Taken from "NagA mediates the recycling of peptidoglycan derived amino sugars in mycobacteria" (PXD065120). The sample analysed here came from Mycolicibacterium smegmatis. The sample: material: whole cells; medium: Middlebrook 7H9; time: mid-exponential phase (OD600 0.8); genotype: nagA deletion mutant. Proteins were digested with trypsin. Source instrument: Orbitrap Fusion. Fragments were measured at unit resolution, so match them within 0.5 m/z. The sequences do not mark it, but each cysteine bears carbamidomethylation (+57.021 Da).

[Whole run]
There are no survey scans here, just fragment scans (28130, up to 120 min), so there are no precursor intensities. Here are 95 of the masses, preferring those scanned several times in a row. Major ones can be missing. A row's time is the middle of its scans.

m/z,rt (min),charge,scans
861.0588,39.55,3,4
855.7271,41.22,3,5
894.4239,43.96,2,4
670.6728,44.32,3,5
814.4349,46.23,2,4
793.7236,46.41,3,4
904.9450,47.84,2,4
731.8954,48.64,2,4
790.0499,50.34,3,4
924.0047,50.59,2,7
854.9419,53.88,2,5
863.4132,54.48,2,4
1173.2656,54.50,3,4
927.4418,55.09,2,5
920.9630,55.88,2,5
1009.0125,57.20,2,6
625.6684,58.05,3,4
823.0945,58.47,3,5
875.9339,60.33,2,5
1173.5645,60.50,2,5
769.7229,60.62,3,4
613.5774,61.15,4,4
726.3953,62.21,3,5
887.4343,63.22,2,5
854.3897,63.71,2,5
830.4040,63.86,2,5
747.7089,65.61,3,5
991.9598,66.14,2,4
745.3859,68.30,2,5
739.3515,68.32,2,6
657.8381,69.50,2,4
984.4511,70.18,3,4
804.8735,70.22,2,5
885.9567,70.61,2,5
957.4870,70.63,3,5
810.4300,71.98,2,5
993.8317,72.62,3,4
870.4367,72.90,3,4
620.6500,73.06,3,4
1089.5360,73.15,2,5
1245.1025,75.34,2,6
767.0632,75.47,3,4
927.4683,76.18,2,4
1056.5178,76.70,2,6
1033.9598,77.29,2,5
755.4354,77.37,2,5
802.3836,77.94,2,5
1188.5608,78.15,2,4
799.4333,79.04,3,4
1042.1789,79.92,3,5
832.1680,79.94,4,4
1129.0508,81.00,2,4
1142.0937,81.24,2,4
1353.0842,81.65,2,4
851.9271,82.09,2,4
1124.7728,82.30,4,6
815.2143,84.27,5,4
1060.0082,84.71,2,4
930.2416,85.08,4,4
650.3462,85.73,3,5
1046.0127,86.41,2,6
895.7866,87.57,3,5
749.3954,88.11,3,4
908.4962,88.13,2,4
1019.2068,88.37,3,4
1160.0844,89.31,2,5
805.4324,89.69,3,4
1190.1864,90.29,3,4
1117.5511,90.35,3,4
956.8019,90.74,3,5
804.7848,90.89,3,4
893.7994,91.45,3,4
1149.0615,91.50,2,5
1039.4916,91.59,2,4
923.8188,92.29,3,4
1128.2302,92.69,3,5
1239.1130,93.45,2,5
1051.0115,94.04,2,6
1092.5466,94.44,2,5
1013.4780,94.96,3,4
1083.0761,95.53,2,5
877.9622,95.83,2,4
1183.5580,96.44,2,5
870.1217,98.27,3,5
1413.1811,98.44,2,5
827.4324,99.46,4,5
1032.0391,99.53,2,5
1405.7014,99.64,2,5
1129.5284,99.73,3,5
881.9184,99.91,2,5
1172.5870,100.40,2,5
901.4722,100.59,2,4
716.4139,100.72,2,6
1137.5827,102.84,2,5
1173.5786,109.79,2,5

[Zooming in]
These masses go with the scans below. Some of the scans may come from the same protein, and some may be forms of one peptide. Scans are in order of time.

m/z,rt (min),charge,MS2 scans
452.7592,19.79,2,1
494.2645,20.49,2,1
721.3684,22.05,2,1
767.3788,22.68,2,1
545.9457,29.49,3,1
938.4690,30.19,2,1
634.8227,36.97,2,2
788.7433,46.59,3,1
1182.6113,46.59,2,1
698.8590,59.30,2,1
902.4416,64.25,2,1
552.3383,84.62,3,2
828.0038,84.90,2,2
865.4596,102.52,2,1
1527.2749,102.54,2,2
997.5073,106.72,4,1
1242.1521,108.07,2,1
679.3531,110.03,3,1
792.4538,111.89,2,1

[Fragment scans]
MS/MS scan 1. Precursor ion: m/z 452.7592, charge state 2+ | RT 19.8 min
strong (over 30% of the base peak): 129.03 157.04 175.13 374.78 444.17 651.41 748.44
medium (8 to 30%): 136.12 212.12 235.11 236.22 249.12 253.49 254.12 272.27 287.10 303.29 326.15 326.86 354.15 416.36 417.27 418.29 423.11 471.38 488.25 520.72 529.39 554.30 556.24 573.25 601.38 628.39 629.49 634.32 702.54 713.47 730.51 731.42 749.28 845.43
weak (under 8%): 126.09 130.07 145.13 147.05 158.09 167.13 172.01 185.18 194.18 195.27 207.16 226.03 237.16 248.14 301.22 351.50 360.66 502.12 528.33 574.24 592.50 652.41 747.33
Rank 1: RPPHLER (confident, 99%)
From: Anti-sigma factor antagonist (MSMEG_6541, A0R6G6)
Assigned peaks:
- 444.17: p-H2O^2
- 175.13: y1
- 748.44: y6
- 651.41: y5
- 157.04: y1-H2O
- 374.78: y6^2
- 129.03: a1
- 730.51: b6
- 488.25: b4
- 417.27: y3
- 749.28: y6 isotope
- 713.47: b6-NH3
- 634.32: y5-NH3
- 254.12: b2
- 554.30: y4
- 601.38: b5
- 301.22: b5^2
- 652.41: y5 isotope

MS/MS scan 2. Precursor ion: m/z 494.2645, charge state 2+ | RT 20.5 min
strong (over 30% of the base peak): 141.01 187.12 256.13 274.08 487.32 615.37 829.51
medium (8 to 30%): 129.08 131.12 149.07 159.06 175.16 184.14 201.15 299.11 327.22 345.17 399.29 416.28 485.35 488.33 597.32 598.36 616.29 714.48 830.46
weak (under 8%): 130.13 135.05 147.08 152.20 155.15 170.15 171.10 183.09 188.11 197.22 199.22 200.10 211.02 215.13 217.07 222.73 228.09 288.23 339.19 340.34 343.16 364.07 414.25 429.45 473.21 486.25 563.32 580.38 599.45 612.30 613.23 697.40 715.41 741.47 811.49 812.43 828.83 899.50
Rank 1: TAAEQAAAVR (confident, 99%)
From: NLP/P60 (MSMEI_4156, I7FPG6)
Assigned peaks:
- 615.37: y6
- 487.32: y5
- 256.13: y2-H2O
- 274.08: y2
- 714.48: b8
- 399.29: y4-NH3 or y8-H2O^2
- 616.29: y6 isotope
- 175.16: y1
- 598.36: y6-NH3
- 488.33: y5 isotope
- 345.17: y3 or a4
- 416.28: y4
- 485.35: p-H2O^2
- 597.32: y6-H2O
- 327.22: y3-H2O
- 599.45: y6-NH3 isotope
- 715.41: b8 isotope
- 473.21: a5
- 155.15: b2-H2O
- 697.40: b8-NH3

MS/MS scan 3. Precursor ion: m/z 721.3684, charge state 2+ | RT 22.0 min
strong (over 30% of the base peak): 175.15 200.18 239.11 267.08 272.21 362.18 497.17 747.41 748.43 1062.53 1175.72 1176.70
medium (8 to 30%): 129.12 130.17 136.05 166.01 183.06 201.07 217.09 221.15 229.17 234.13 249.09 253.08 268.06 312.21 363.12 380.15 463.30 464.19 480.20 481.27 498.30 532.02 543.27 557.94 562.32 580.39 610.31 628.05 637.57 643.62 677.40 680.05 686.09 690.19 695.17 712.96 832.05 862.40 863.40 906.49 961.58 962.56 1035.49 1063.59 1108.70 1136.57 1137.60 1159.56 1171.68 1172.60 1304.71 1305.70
Rank 1: HELTVDHIGQHR (confident, 99%)
From: Integral membrane protein (MSMEG_6570, A0R6J4)
Assigned peaks:
- 267.08: b2
- 747.41: y6
- 239.11: a2
- 362.18: b3-H2O
- 1175.72: y10
- 175.15: y1
- 748.43: y6 isotope
- 497.17: y4
- 1062.53: y9
- 862.40: y7
- 1063.59: y9 isotope
- 463.30: b4-H2O
- 249.09: b2-H2O
- 677.40: b6-H2O
- 961.58: y8
- 380.15: b3
- 610.31: y5
- 1304.71: y11
- 863.40: y7 isotope
- 580.39: b5
- 312.21: y2
- 532.02: y9^2
- 480.20: y4-NH3
- 962.56: y8 isotope
- 562.32: b5-H2O
- 1305.70: y11 isotope
- 498.30: y4 isotope
- 481.27: b4

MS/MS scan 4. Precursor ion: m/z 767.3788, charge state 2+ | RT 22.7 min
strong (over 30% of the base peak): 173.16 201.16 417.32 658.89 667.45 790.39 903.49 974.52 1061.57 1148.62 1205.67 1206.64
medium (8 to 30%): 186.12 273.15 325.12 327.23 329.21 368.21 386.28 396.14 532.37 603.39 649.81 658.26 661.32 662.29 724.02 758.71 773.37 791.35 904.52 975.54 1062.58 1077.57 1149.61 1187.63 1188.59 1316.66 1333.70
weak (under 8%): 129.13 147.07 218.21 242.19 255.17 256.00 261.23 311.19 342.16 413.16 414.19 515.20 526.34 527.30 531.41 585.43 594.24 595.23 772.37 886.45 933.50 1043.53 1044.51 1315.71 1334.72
Rank 1: SLQGSSAIEEDRNK (confident, 99%)
From: Methylmalonyl-CoA mutase small subunit (mutA, A0QX35)
Assigned peaks:
- 173.16: a2
- 1205.67: y11
- 790.39: y6
- 1061.57: y9
- 903.49: y7
- 667.45: y12^2
- 201.16: b2
- 974.52: y8
- 417.32: y3
- 1206.64: y11 isotope
- 1148.62: y10
- 661.32: y5
- 532.37: y4
- 603.39: y11^2 or a7
- 1333.70: y12
- 386.28: b4
- 758.71: p-H2O^2
- 791.35: y6 isotope
- 1316.66: y12-NH3
- 329.21: b3
- 662.29: y5 isotope
- 904.52: y7 isotope
- 1188.59: y11-NH3
- 1187.63: y11-H2O
- 773.37: y6-NH3
- 724.02: y13^2
- 1062.58: y9 isotope
- 368.21: b4-H2O
- 975.54: y8 isotope
- 1149.61: y10 isotope
- 129.13: y1-H2O
- 772.37: y6-H2O
- 1334.72: y12 isotope
- 147.07: y1
- 261.23: y2
- 311.19: b3-H2O
- 531.41: y9^2
- 1044.51: y9-NH3
- 886.45: y7-NH3
- 1315.71: y12-H2O
- 1043.53: y9-H2O

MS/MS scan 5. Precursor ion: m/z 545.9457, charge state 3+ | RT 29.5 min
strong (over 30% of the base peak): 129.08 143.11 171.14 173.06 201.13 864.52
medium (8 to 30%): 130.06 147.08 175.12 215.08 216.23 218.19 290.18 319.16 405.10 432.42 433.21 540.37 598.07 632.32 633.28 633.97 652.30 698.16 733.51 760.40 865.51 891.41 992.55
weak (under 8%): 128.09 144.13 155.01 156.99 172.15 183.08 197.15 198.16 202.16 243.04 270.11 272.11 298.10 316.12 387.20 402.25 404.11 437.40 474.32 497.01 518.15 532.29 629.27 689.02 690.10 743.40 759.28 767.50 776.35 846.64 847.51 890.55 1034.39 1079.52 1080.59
Rank 1: AVAEADSKPDGYLTAK (confident, 99%)
From: Methylmalonyl-CoA mutase small subunit (mutA, A0QX35)
Assigned peaks:
- 143.11: a2
- 864.52: y8
- 129.08: y1-H2O
- 171.14: b2
- 201.13: y2-NH3
- 733.51: y14^2
- 865.51: y8 isotope
- 218.19: y2
- 147.08: y1
- 319.16: y3
- 652.30: y6
- 633.28: y12^2
- 992.55: y9
- 698.16: y13^2
- 433.21: y8^2
- 432.42: y4
- 598.07: y11^2
- 497.01: y9^2
- 1079.52: y10
- 1080.59: y10 isotope
- 767.50: y7

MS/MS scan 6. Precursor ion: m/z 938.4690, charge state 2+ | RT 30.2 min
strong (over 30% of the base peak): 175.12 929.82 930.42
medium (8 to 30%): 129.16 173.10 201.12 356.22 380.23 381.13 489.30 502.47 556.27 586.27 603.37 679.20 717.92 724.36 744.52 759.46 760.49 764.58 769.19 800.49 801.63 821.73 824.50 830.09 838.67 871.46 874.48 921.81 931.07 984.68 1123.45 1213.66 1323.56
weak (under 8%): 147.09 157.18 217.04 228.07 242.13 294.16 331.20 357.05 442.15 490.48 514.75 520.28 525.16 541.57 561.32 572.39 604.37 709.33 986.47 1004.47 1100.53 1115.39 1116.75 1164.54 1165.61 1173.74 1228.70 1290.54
Compared with scan 4, the neutral mass is about 342.18 Da heavier. The peaks in common include scan 4's b2. Shifted by that mass, divided by the ion's charge: that scan's y1 to 489.30 (y3 here), y2 to 603.37 (y4 here), y3 to 759.46 (y5 here), y4 to 874.48 (y6 here), y12^2 to 838.67 (y14^2 here).
Rank 1: SLQGSSAIEEDRNKWR (probable, 90%)
From: Methylmalonyl-CoA mutase small subunit (mutA, A0QX35)
Assigned peaks:
- 929.82: p-H2O^2
- 930.42: p-NH3^2
- 175.12: y1
- 759.46: y5
- 173.10: a2
- 874.48: y6
- 838.67: y14^2
- 603.37: y4
- 201.12: b2
- 586.27: y4-NH3
- 744.52: b8
- 489.30: y3
- 1115.39: y8-NH3
- 986.47: y7-NH3
- 157.18: y1-H2O
- 1100.53: b11-NH3
- 1228.70: y9-NH3

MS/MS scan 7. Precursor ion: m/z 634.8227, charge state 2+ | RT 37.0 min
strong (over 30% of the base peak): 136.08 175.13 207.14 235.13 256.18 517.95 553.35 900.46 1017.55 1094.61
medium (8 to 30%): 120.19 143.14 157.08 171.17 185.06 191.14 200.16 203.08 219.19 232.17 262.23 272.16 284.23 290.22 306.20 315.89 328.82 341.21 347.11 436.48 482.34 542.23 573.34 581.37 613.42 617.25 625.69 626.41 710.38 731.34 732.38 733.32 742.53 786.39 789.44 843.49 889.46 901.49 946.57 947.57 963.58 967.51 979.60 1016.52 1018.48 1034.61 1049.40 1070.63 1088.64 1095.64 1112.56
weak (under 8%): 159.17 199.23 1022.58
Rank 1: YAAGFEALRDR (confident, 99%)
From: Methylmalonyl-CoA mutase small subunit (mutA, A0QX35)
Assigned peaks:
- 175.13: y1
- 235.13: b2
- 207.14: a2
- 517.95: y9^2
- 1094.61: b10
- 553.35: y10^2
- 1017.55: y9-NH3
- 482.34: y8^2 or a5
- 625.69: p-H2O^2
- 306.20: b3
- 120.19: imm F
- 542.23: y4-NH3
- 963.58: y8
- 1095.64: b10 isotope
- 1034.61: y9
- 315.89: y5^2
- 1018.48: y9-NH3 isotope
- 157.08: y1-H2O
- 710.38: b7
- 889.46: y7-NH3
- 272.16: y2-H2O
- 290.22: y2
- 979.60: b9
- 1016.52: y9-H2O

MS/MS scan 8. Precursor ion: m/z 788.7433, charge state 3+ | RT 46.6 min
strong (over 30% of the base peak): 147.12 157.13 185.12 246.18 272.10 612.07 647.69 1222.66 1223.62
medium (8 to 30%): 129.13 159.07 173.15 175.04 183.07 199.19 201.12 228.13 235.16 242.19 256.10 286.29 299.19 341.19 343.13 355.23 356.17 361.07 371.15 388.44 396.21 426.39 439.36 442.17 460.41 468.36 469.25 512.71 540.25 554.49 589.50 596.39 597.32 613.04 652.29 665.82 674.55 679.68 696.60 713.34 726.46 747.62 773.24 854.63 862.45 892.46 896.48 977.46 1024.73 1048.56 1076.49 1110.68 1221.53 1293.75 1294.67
Rank 1: ALSSAGNGNVTVAPTGAGIHEVDVK (confident, 99%)
From: Uncharacterized protein MSMEG_5790/MSMEI_5637 (MSMEG_5790, A0R4D0)
Assigned peaks:
- 157.13: a2
- 185.12: b2
- 1222.66: y12
- 612.07: y12^2
- 246.18: y2
- 647.69: y13^2
- 272.10: b3
- 147.12: y1
- 228.13: y2-H2O
- 129.13: y1-H2O
- 747.62: y15^2
- 896.48: y8
- 1293.75: y13
- 361.07: y3
- 460.41: y4
- 726.46: y6
- 341.19: b4-H2O

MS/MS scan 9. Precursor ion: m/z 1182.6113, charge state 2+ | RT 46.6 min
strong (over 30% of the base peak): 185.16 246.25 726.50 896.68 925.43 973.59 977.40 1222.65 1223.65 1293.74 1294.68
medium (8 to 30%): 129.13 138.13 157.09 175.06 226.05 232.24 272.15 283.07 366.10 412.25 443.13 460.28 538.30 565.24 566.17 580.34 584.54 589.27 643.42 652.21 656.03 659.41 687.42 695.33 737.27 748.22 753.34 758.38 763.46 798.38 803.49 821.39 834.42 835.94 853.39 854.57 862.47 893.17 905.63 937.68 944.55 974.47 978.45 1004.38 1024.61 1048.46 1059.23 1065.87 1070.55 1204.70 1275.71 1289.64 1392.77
The same neutral mass as scan 8, at another charge and at about the same time. Recurring here: scan 8's b2, b3, y2, y4, y6, y8, y12 and y13.
Rank 1: ALSSAGNGNVTVAPTGAGIHEVDVK (probable, 90%)
From: Uncharacterized protein MSMEG_5790/MSMEI_5637 (MSMEG_5790, A0R4D0)
Assigned peaks:
- 1222.65: y12
- 1293.74: y13
- 896.68: y8
- 726.50: y6
- 1294.68: y13 isotope
- 185.16: b2
- 246.25: y2
- 1223.65: y12 isotope
- 272.15: b3
- 1024.61: y10
- 1392.77: y14
- 129.13: y1-H2O
- 589.27: y5
- 1275.71: y13-H2O
- 944.55: a11
- 1204.70: y12-H2O
- 157.09: a2
- 853.39: b10-H2O
- 460.28: y4
- 412.25: b5-H2O

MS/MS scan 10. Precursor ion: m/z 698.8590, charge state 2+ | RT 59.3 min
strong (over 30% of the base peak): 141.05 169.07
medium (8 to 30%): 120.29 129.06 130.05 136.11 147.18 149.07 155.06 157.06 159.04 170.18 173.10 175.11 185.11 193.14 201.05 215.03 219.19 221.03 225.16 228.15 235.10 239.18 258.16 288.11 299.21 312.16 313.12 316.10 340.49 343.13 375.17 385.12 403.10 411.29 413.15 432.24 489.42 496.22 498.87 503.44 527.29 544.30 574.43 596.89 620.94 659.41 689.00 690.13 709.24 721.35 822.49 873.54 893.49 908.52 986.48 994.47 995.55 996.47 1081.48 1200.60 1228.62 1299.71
Rank 1: PAFSTATFAAGVEK (probable, 90%)
From: RNA binding protein, contains S1 domain (Putative transcriptional accessory protein, RNA binding) (MSMEI_2765, I7G9M1)
Assigned peaks:
- 169.07: b2
- 141.05: a2
- 893.49: y9
- 129.06: y1-H2O
- 432.24: y4
- 316.10: b3
- 1228.62: y12
- 574.43: y6
- 1081.48: y11
- 994.47: y10
- 822.49: y8
- 147.18: y1
- 403.10: b4
- 375.17: y3 or a4
- 385.12: b4-H2O
- 721.35: y7
- 995.55: y10 isotope
- 288.11: a3
- 258.16: y2-H2O
- 1299.71: y13

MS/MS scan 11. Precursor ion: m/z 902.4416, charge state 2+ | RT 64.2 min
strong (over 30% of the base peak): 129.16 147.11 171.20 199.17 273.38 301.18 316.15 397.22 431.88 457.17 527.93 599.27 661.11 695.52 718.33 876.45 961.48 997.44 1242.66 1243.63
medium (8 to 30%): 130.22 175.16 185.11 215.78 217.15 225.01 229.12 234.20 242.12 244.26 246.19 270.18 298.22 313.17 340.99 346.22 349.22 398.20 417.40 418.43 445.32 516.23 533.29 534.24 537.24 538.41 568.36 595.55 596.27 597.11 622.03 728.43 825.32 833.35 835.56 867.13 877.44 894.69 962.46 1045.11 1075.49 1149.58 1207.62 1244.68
Rank 1: VVESFPALGADGGADGDVK (confident, 99%)
From: Methylmalonyl-CoA mutase small subunit (mutA, A0QX35)
Assigned peaks:
- 129.16: y1-H2O
- 199.17: b2
- 171.20: a2
- 1242.66: y14
- 1243.63: y14 isotope
- 695.52: y15^2
- 718.33: y8
- 961.48: y11
- 397.22: b4-H2O
- 147.11: y1
- 962.46: y11 isotope
- 516.23: y5-NH3
- 229.12: y2-NH3
- 833.35: y9
- 534.24: a5
- 246.19: y2
- 533.29: y5
- 622.03: y14^2
- 417.40: y9^2

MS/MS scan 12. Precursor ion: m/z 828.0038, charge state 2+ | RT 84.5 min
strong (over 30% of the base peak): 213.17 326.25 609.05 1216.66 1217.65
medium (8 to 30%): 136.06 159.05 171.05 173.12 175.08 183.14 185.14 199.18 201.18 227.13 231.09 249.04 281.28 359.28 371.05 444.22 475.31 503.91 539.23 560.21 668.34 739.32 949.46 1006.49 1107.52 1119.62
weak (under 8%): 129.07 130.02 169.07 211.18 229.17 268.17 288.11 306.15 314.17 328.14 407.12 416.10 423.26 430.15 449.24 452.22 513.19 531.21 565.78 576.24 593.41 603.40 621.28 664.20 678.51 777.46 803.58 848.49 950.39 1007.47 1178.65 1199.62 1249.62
Rank 1: VLLLPLGPLAEHNIR (confident, 99%)
From: Methylmalonyl-CoA mutase small subunit (mutA, A0QX35)
Assigned peaks:
- 1216.66: y11
- 213.17: b2
- 326.25: b3
- 609.05: y11^2
- 1217.65: y11 isotope
- 1006.49: y9
- 503.91: y9^2
- 185.14: a2
- 949.46: y8
- 1119.62: y10
- 175.08: y1
- 668.34: y5
- 539.23: y4
- 560.21: y10^2
- 739.32: y6
- 475.31: y8^2
- 1007.47: y9 isotope
- 1199.62: y11-NH3
- 288.11: y2
- 950.39: y8 isotope
- 678.51: a7
- 803.58: b8

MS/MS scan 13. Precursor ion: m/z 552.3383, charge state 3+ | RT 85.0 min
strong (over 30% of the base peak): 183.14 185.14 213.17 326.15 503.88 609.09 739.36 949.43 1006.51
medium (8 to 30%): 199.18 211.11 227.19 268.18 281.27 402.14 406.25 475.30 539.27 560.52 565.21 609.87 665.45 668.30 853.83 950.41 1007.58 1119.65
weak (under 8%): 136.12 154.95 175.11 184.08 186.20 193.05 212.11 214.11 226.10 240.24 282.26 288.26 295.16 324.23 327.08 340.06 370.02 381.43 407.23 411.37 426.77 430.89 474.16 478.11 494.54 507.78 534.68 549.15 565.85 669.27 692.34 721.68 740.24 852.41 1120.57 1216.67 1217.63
Same neutral mass as scan 12, in a different charge state. The peaks in common include that scan's y8, y8^2, y9, y9^2, y10, y10^2, y11 and y11^2.
Rank 1: VLLLPLGPLAEHNIR (confident, 99%)
From: Methylmalonyl-CoA mutase small subunit (mutA, A0QX35)
Assigned peaks:
- 609.09: y11^2
- 213.17: b2
- 503.88: y9^2
- 185.14: a2
- 1006.51: y9
- 326.15: b3
- 739.36: y6
- 949.43: y8
- 475.30: y8^2
- 1007.58: y9 isotope
- 950.41: y8 isotope
- 1119.65: y10
- 560.52: y10^2
- 668.30: y5
- 539.27: y4
- 406.25: y11^3
- 665.45: y12^2
- 402.14: y3 or b8^2
- 1216.67: y11
- 740.24: y6 isotope
- 852.41: y7
- 669.27: y5 isotope
- 175.11: y1
- 1217.63: y11 isotope
- 426.77: y7^2
- 1120.57: y10 isotope
- 288.26: y2

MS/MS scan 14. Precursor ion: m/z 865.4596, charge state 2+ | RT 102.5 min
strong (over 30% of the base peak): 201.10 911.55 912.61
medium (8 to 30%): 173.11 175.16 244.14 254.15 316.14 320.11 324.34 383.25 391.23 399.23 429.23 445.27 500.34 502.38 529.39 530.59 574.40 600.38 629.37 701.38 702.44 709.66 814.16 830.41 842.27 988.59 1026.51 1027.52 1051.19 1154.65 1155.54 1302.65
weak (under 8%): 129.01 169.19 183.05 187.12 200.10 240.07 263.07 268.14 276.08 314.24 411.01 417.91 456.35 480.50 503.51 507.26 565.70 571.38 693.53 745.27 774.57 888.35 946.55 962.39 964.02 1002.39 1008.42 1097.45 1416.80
Rank 1: LSIDFGADPLTAPLSGR (confident, 99%)
From: Methylmalonyl-CoA mutase small subunit (mutA, A0QX35)
Assigned peaks:
- 911.55: y9
- 912.61: y9 isotope
- 201.10: b2
- 529.39: y5
- 701.38: y7
- 175.16: y1
- 600.38: y6
- 1154.65: y12
- 429.23: b4
- 702.44: y7 isotope
- 1026.51: y10
- 173.11: a2
- 530.59: y5 isotope
- 183.05: b2-H2O
- 1097.45: y11
- 314.24: b3
- 1416.80: y14
- 456.35: y9^2

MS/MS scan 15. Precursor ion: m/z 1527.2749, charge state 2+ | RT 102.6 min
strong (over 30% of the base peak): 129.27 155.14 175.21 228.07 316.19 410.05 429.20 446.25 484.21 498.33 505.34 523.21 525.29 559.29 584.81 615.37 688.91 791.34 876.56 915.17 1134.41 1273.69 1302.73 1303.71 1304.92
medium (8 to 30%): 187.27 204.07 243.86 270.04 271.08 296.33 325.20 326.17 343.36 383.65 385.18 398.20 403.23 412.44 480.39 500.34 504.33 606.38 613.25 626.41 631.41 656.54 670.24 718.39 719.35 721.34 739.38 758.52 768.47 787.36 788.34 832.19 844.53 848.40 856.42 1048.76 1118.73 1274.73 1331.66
Rank 1: TAITGVNEFPNLSEPPLPQGDSALTSIER (probable, 90%)
From: Methylmalonyl-CoA mutase small subunit (mutA, A0QX35)
Assigned peaks:
- 525.29: b6-H2O
- 876.56: y8
- 791.34: y15^2
- 175.21: y1
- 1273.69: y12
- 155.14: b2-H2O
- 718.39: y6
- 758.52: a8
- 768.47: b8-H2O
- 1274.73: y12 isotope
- 504.33: y4
- 1048.76: y10

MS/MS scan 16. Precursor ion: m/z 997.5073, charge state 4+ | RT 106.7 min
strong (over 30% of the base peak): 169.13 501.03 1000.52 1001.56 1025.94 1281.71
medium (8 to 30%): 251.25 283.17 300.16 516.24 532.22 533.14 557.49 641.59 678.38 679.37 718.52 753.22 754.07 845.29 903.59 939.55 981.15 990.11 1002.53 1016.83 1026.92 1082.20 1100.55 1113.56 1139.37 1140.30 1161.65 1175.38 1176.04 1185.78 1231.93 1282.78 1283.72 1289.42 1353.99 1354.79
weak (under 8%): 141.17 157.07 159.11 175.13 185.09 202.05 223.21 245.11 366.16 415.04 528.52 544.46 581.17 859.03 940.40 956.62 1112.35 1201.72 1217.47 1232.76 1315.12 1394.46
Rank 1: HLDSQTYEGFAVRPLYTALDALDEPALPGQWPFIR (confident, 99%)
From: Methylmalonyl-CoA mutase small subunit (mutA, A0QX35)
Assigned peaks:
- 1000.52: y8
- 1001.56: y8 isotope
- 1025.94: b18^2
- 501.03: y8^2
- 1281.71: y11
- 1353.99: b24^2
- 939.55: b16^2
- 1282.78: y11 isotope
- 532.22: y4
- 981.15: b17-H2O^2
- 990.11: b17^2
- 1175.38: b21^2
- 753.22: b13^2
- 1289.42: b23^2
- 641.59: y11^2
- 1139.37: b20^2
- 845.29: b7
- 718.52: y5
- 251.25: b2
- 1113.56: y9
- 1082.20: b19^2
- 1231.93: b22^2
- 1016.83: b18-H2O^2 or b18-NH3^2
- 903.59: y7
- 557.49: y9^2
- 516.24: b9^2
- 366.16: b3
- 159.11: imm W
- 223.21: a2
- 581.17: b5
- 175.13: y1
- 157.07: y1-H2O

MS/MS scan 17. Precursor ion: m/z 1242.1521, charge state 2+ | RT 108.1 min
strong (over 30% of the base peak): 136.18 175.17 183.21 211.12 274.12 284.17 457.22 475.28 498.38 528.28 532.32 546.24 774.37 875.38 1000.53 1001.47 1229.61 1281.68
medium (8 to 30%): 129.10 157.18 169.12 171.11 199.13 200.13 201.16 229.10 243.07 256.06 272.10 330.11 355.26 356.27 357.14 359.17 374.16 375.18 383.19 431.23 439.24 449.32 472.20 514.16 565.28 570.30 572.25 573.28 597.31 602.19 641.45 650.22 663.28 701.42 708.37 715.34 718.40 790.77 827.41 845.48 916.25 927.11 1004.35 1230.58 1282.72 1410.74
Compared with scan 16, the neutral mass is about 1503.71 Da lighter. The peaks in common include scan 16's y1, y4, y5, y8 and y11.
Rank 1: PLYTALDALDEPALPGQWPFIR (confident, 99%)
From: Methylmalonyl-CoA mutase small subunit (mutA, A0QX35)
Assigned peaks:
- 1000.53: y8
- 1281.68: y11
- 211.12: b2
- 183.21: a2
- 546.24: b5
- 774.37: b7
- 528.28: b5-H2O
- 532.32: y4
- 175.17: y1
- 1001.47: y8 isotope
- 457.22: b4-H2O
- 136.18: imm Y
- 475.28: b4
- 374.16: b3
- 1282.72: y11 isotope
- 845.48: b8
- 641.45: y11^2 or b6-H2O
- 718.40: y5
- 1410.74: y12
- 157.18: y1-H2O
- 701.42: y5-NH3
- 827.41: b8-H2O

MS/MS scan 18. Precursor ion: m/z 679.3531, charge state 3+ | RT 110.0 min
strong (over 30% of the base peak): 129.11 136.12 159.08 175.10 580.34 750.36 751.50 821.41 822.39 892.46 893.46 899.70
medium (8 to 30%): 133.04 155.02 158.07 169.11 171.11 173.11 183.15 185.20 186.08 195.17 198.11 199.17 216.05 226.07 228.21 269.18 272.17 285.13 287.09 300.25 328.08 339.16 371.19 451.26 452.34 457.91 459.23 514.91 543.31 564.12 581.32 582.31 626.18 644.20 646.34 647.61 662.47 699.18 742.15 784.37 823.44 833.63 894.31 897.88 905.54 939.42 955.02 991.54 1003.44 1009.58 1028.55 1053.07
Rank 1: GASASWELAATVAAAVEYLR (confident, 99%)
From: Methylmalonyl-CoA mutase small subunit (mutA, A0QX35)
Assigned peaks:
- 892.46: y8
- 821.41: y7
- 750.36: y6
- 822.39: y7 isotope
- 893.46: y8 isotope
- 159.08: imm W
- 129.11: b2
- 175.10: y1
- 751.50: y6 isotope
- 580.34: y4
- 136.12: imm Y
- 991.54: y9
- 451.26: y3
- 198.11: b3-H2O
- 582.31: y11^2
- 581.32: y4 isotope
- 784.37: b8-H2O or b17-H2O^2
- 287.09: b4
- 158.07: y1-NH3
- 216.05: b3

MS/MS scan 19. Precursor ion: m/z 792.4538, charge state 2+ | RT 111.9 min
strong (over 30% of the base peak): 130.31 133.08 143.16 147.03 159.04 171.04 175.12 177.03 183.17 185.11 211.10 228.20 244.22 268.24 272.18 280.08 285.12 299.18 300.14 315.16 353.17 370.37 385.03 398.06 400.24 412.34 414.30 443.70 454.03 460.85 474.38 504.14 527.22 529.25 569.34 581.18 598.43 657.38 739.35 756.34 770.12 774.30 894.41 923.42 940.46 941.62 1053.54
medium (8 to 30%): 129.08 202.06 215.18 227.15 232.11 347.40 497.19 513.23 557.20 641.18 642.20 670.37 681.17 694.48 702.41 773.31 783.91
Rank 1: INAVEVLSNLLTGLGA (confident, 99%)
From: Methylmalonyl-CoA mutase small subunit (mutA, A0QX35)
Assigned peaks:
- 299.18: b3
- 228.20: b2
- 147.03: y2
- 527.22: b5
- 739.35: b7
- 1053.54: b10
- 940.46: b9
- 211.10: b2-NH3
- 398.06: b4
- 941.62: b9 isotope
- 513.23: y6-H2O
- 129.08: y2-H2O

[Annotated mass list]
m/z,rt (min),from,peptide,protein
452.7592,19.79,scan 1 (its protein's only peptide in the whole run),RPPHLER,Anti-sigma factor antagonist (A0R6G6) (rests on one peptide)
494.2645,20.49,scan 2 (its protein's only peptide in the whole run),TAAEQAAAVR,NLP/P60 (I7FPG6) (rests on one peptide)
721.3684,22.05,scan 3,HELTVDHIGQHR,Integral membrane protein (A0R6J4)
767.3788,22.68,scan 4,SLQGSSAIEEDRNK,mutA
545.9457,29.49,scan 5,AVAEADSKPDGYLTAK,mutA
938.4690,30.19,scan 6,SLQGSSAIEEDRNKWR,mutA
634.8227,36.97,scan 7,YAAGFEALRDR,mutA
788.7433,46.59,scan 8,ALSSAGNGNVTVAPTGAGIHEVDVK,MSMEG_5790
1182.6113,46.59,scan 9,ALSSAGNGNVTVAPTGAGIHEVDVK,MSMEG_5790
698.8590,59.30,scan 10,PAFSTATFAAGVEK,"RNA binding protein, contains S1 domain (Putative transcriptional accessory protein, RNA binding) (I7G9M1)"
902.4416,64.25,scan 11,VVESFPALGADGGADGDVK,mutA
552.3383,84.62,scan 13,VLLLPLGPLAEHNIR,mutA
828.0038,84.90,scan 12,VLLLPLGPLAEHNIR,mutA
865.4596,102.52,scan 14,LSIDFGADPLTAPLSGR,mutA
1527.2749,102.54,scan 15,TAITGVNEFPNLSEPPLPQGDSALTSIER,mutA
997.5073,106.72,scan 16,HLDSQTYEGFAVRPLYTALDALDEPALPGQWPFIR,mutA
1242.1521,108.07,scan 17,PLYTALDALDEPALPGQWPFIR,mutA
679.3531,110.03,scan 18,GASASWELAATVAAAVEYLR,mutA
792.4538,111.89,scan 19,INAVEVLSNLLTGLGA,mutA

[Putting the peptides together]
- Scans 4, 5, 6, 7, 11, 12, 13, 14, 15, 16, 17, 18 and 19: 12 peptides of Methylmalonyl-CoA mutase small subunit (mutA, A0QX35). These scans cover residues 2-17, 42-76, 90-108, 184-200, 236-255, 450-489, 503-517 and 592-623 of its 623 residues.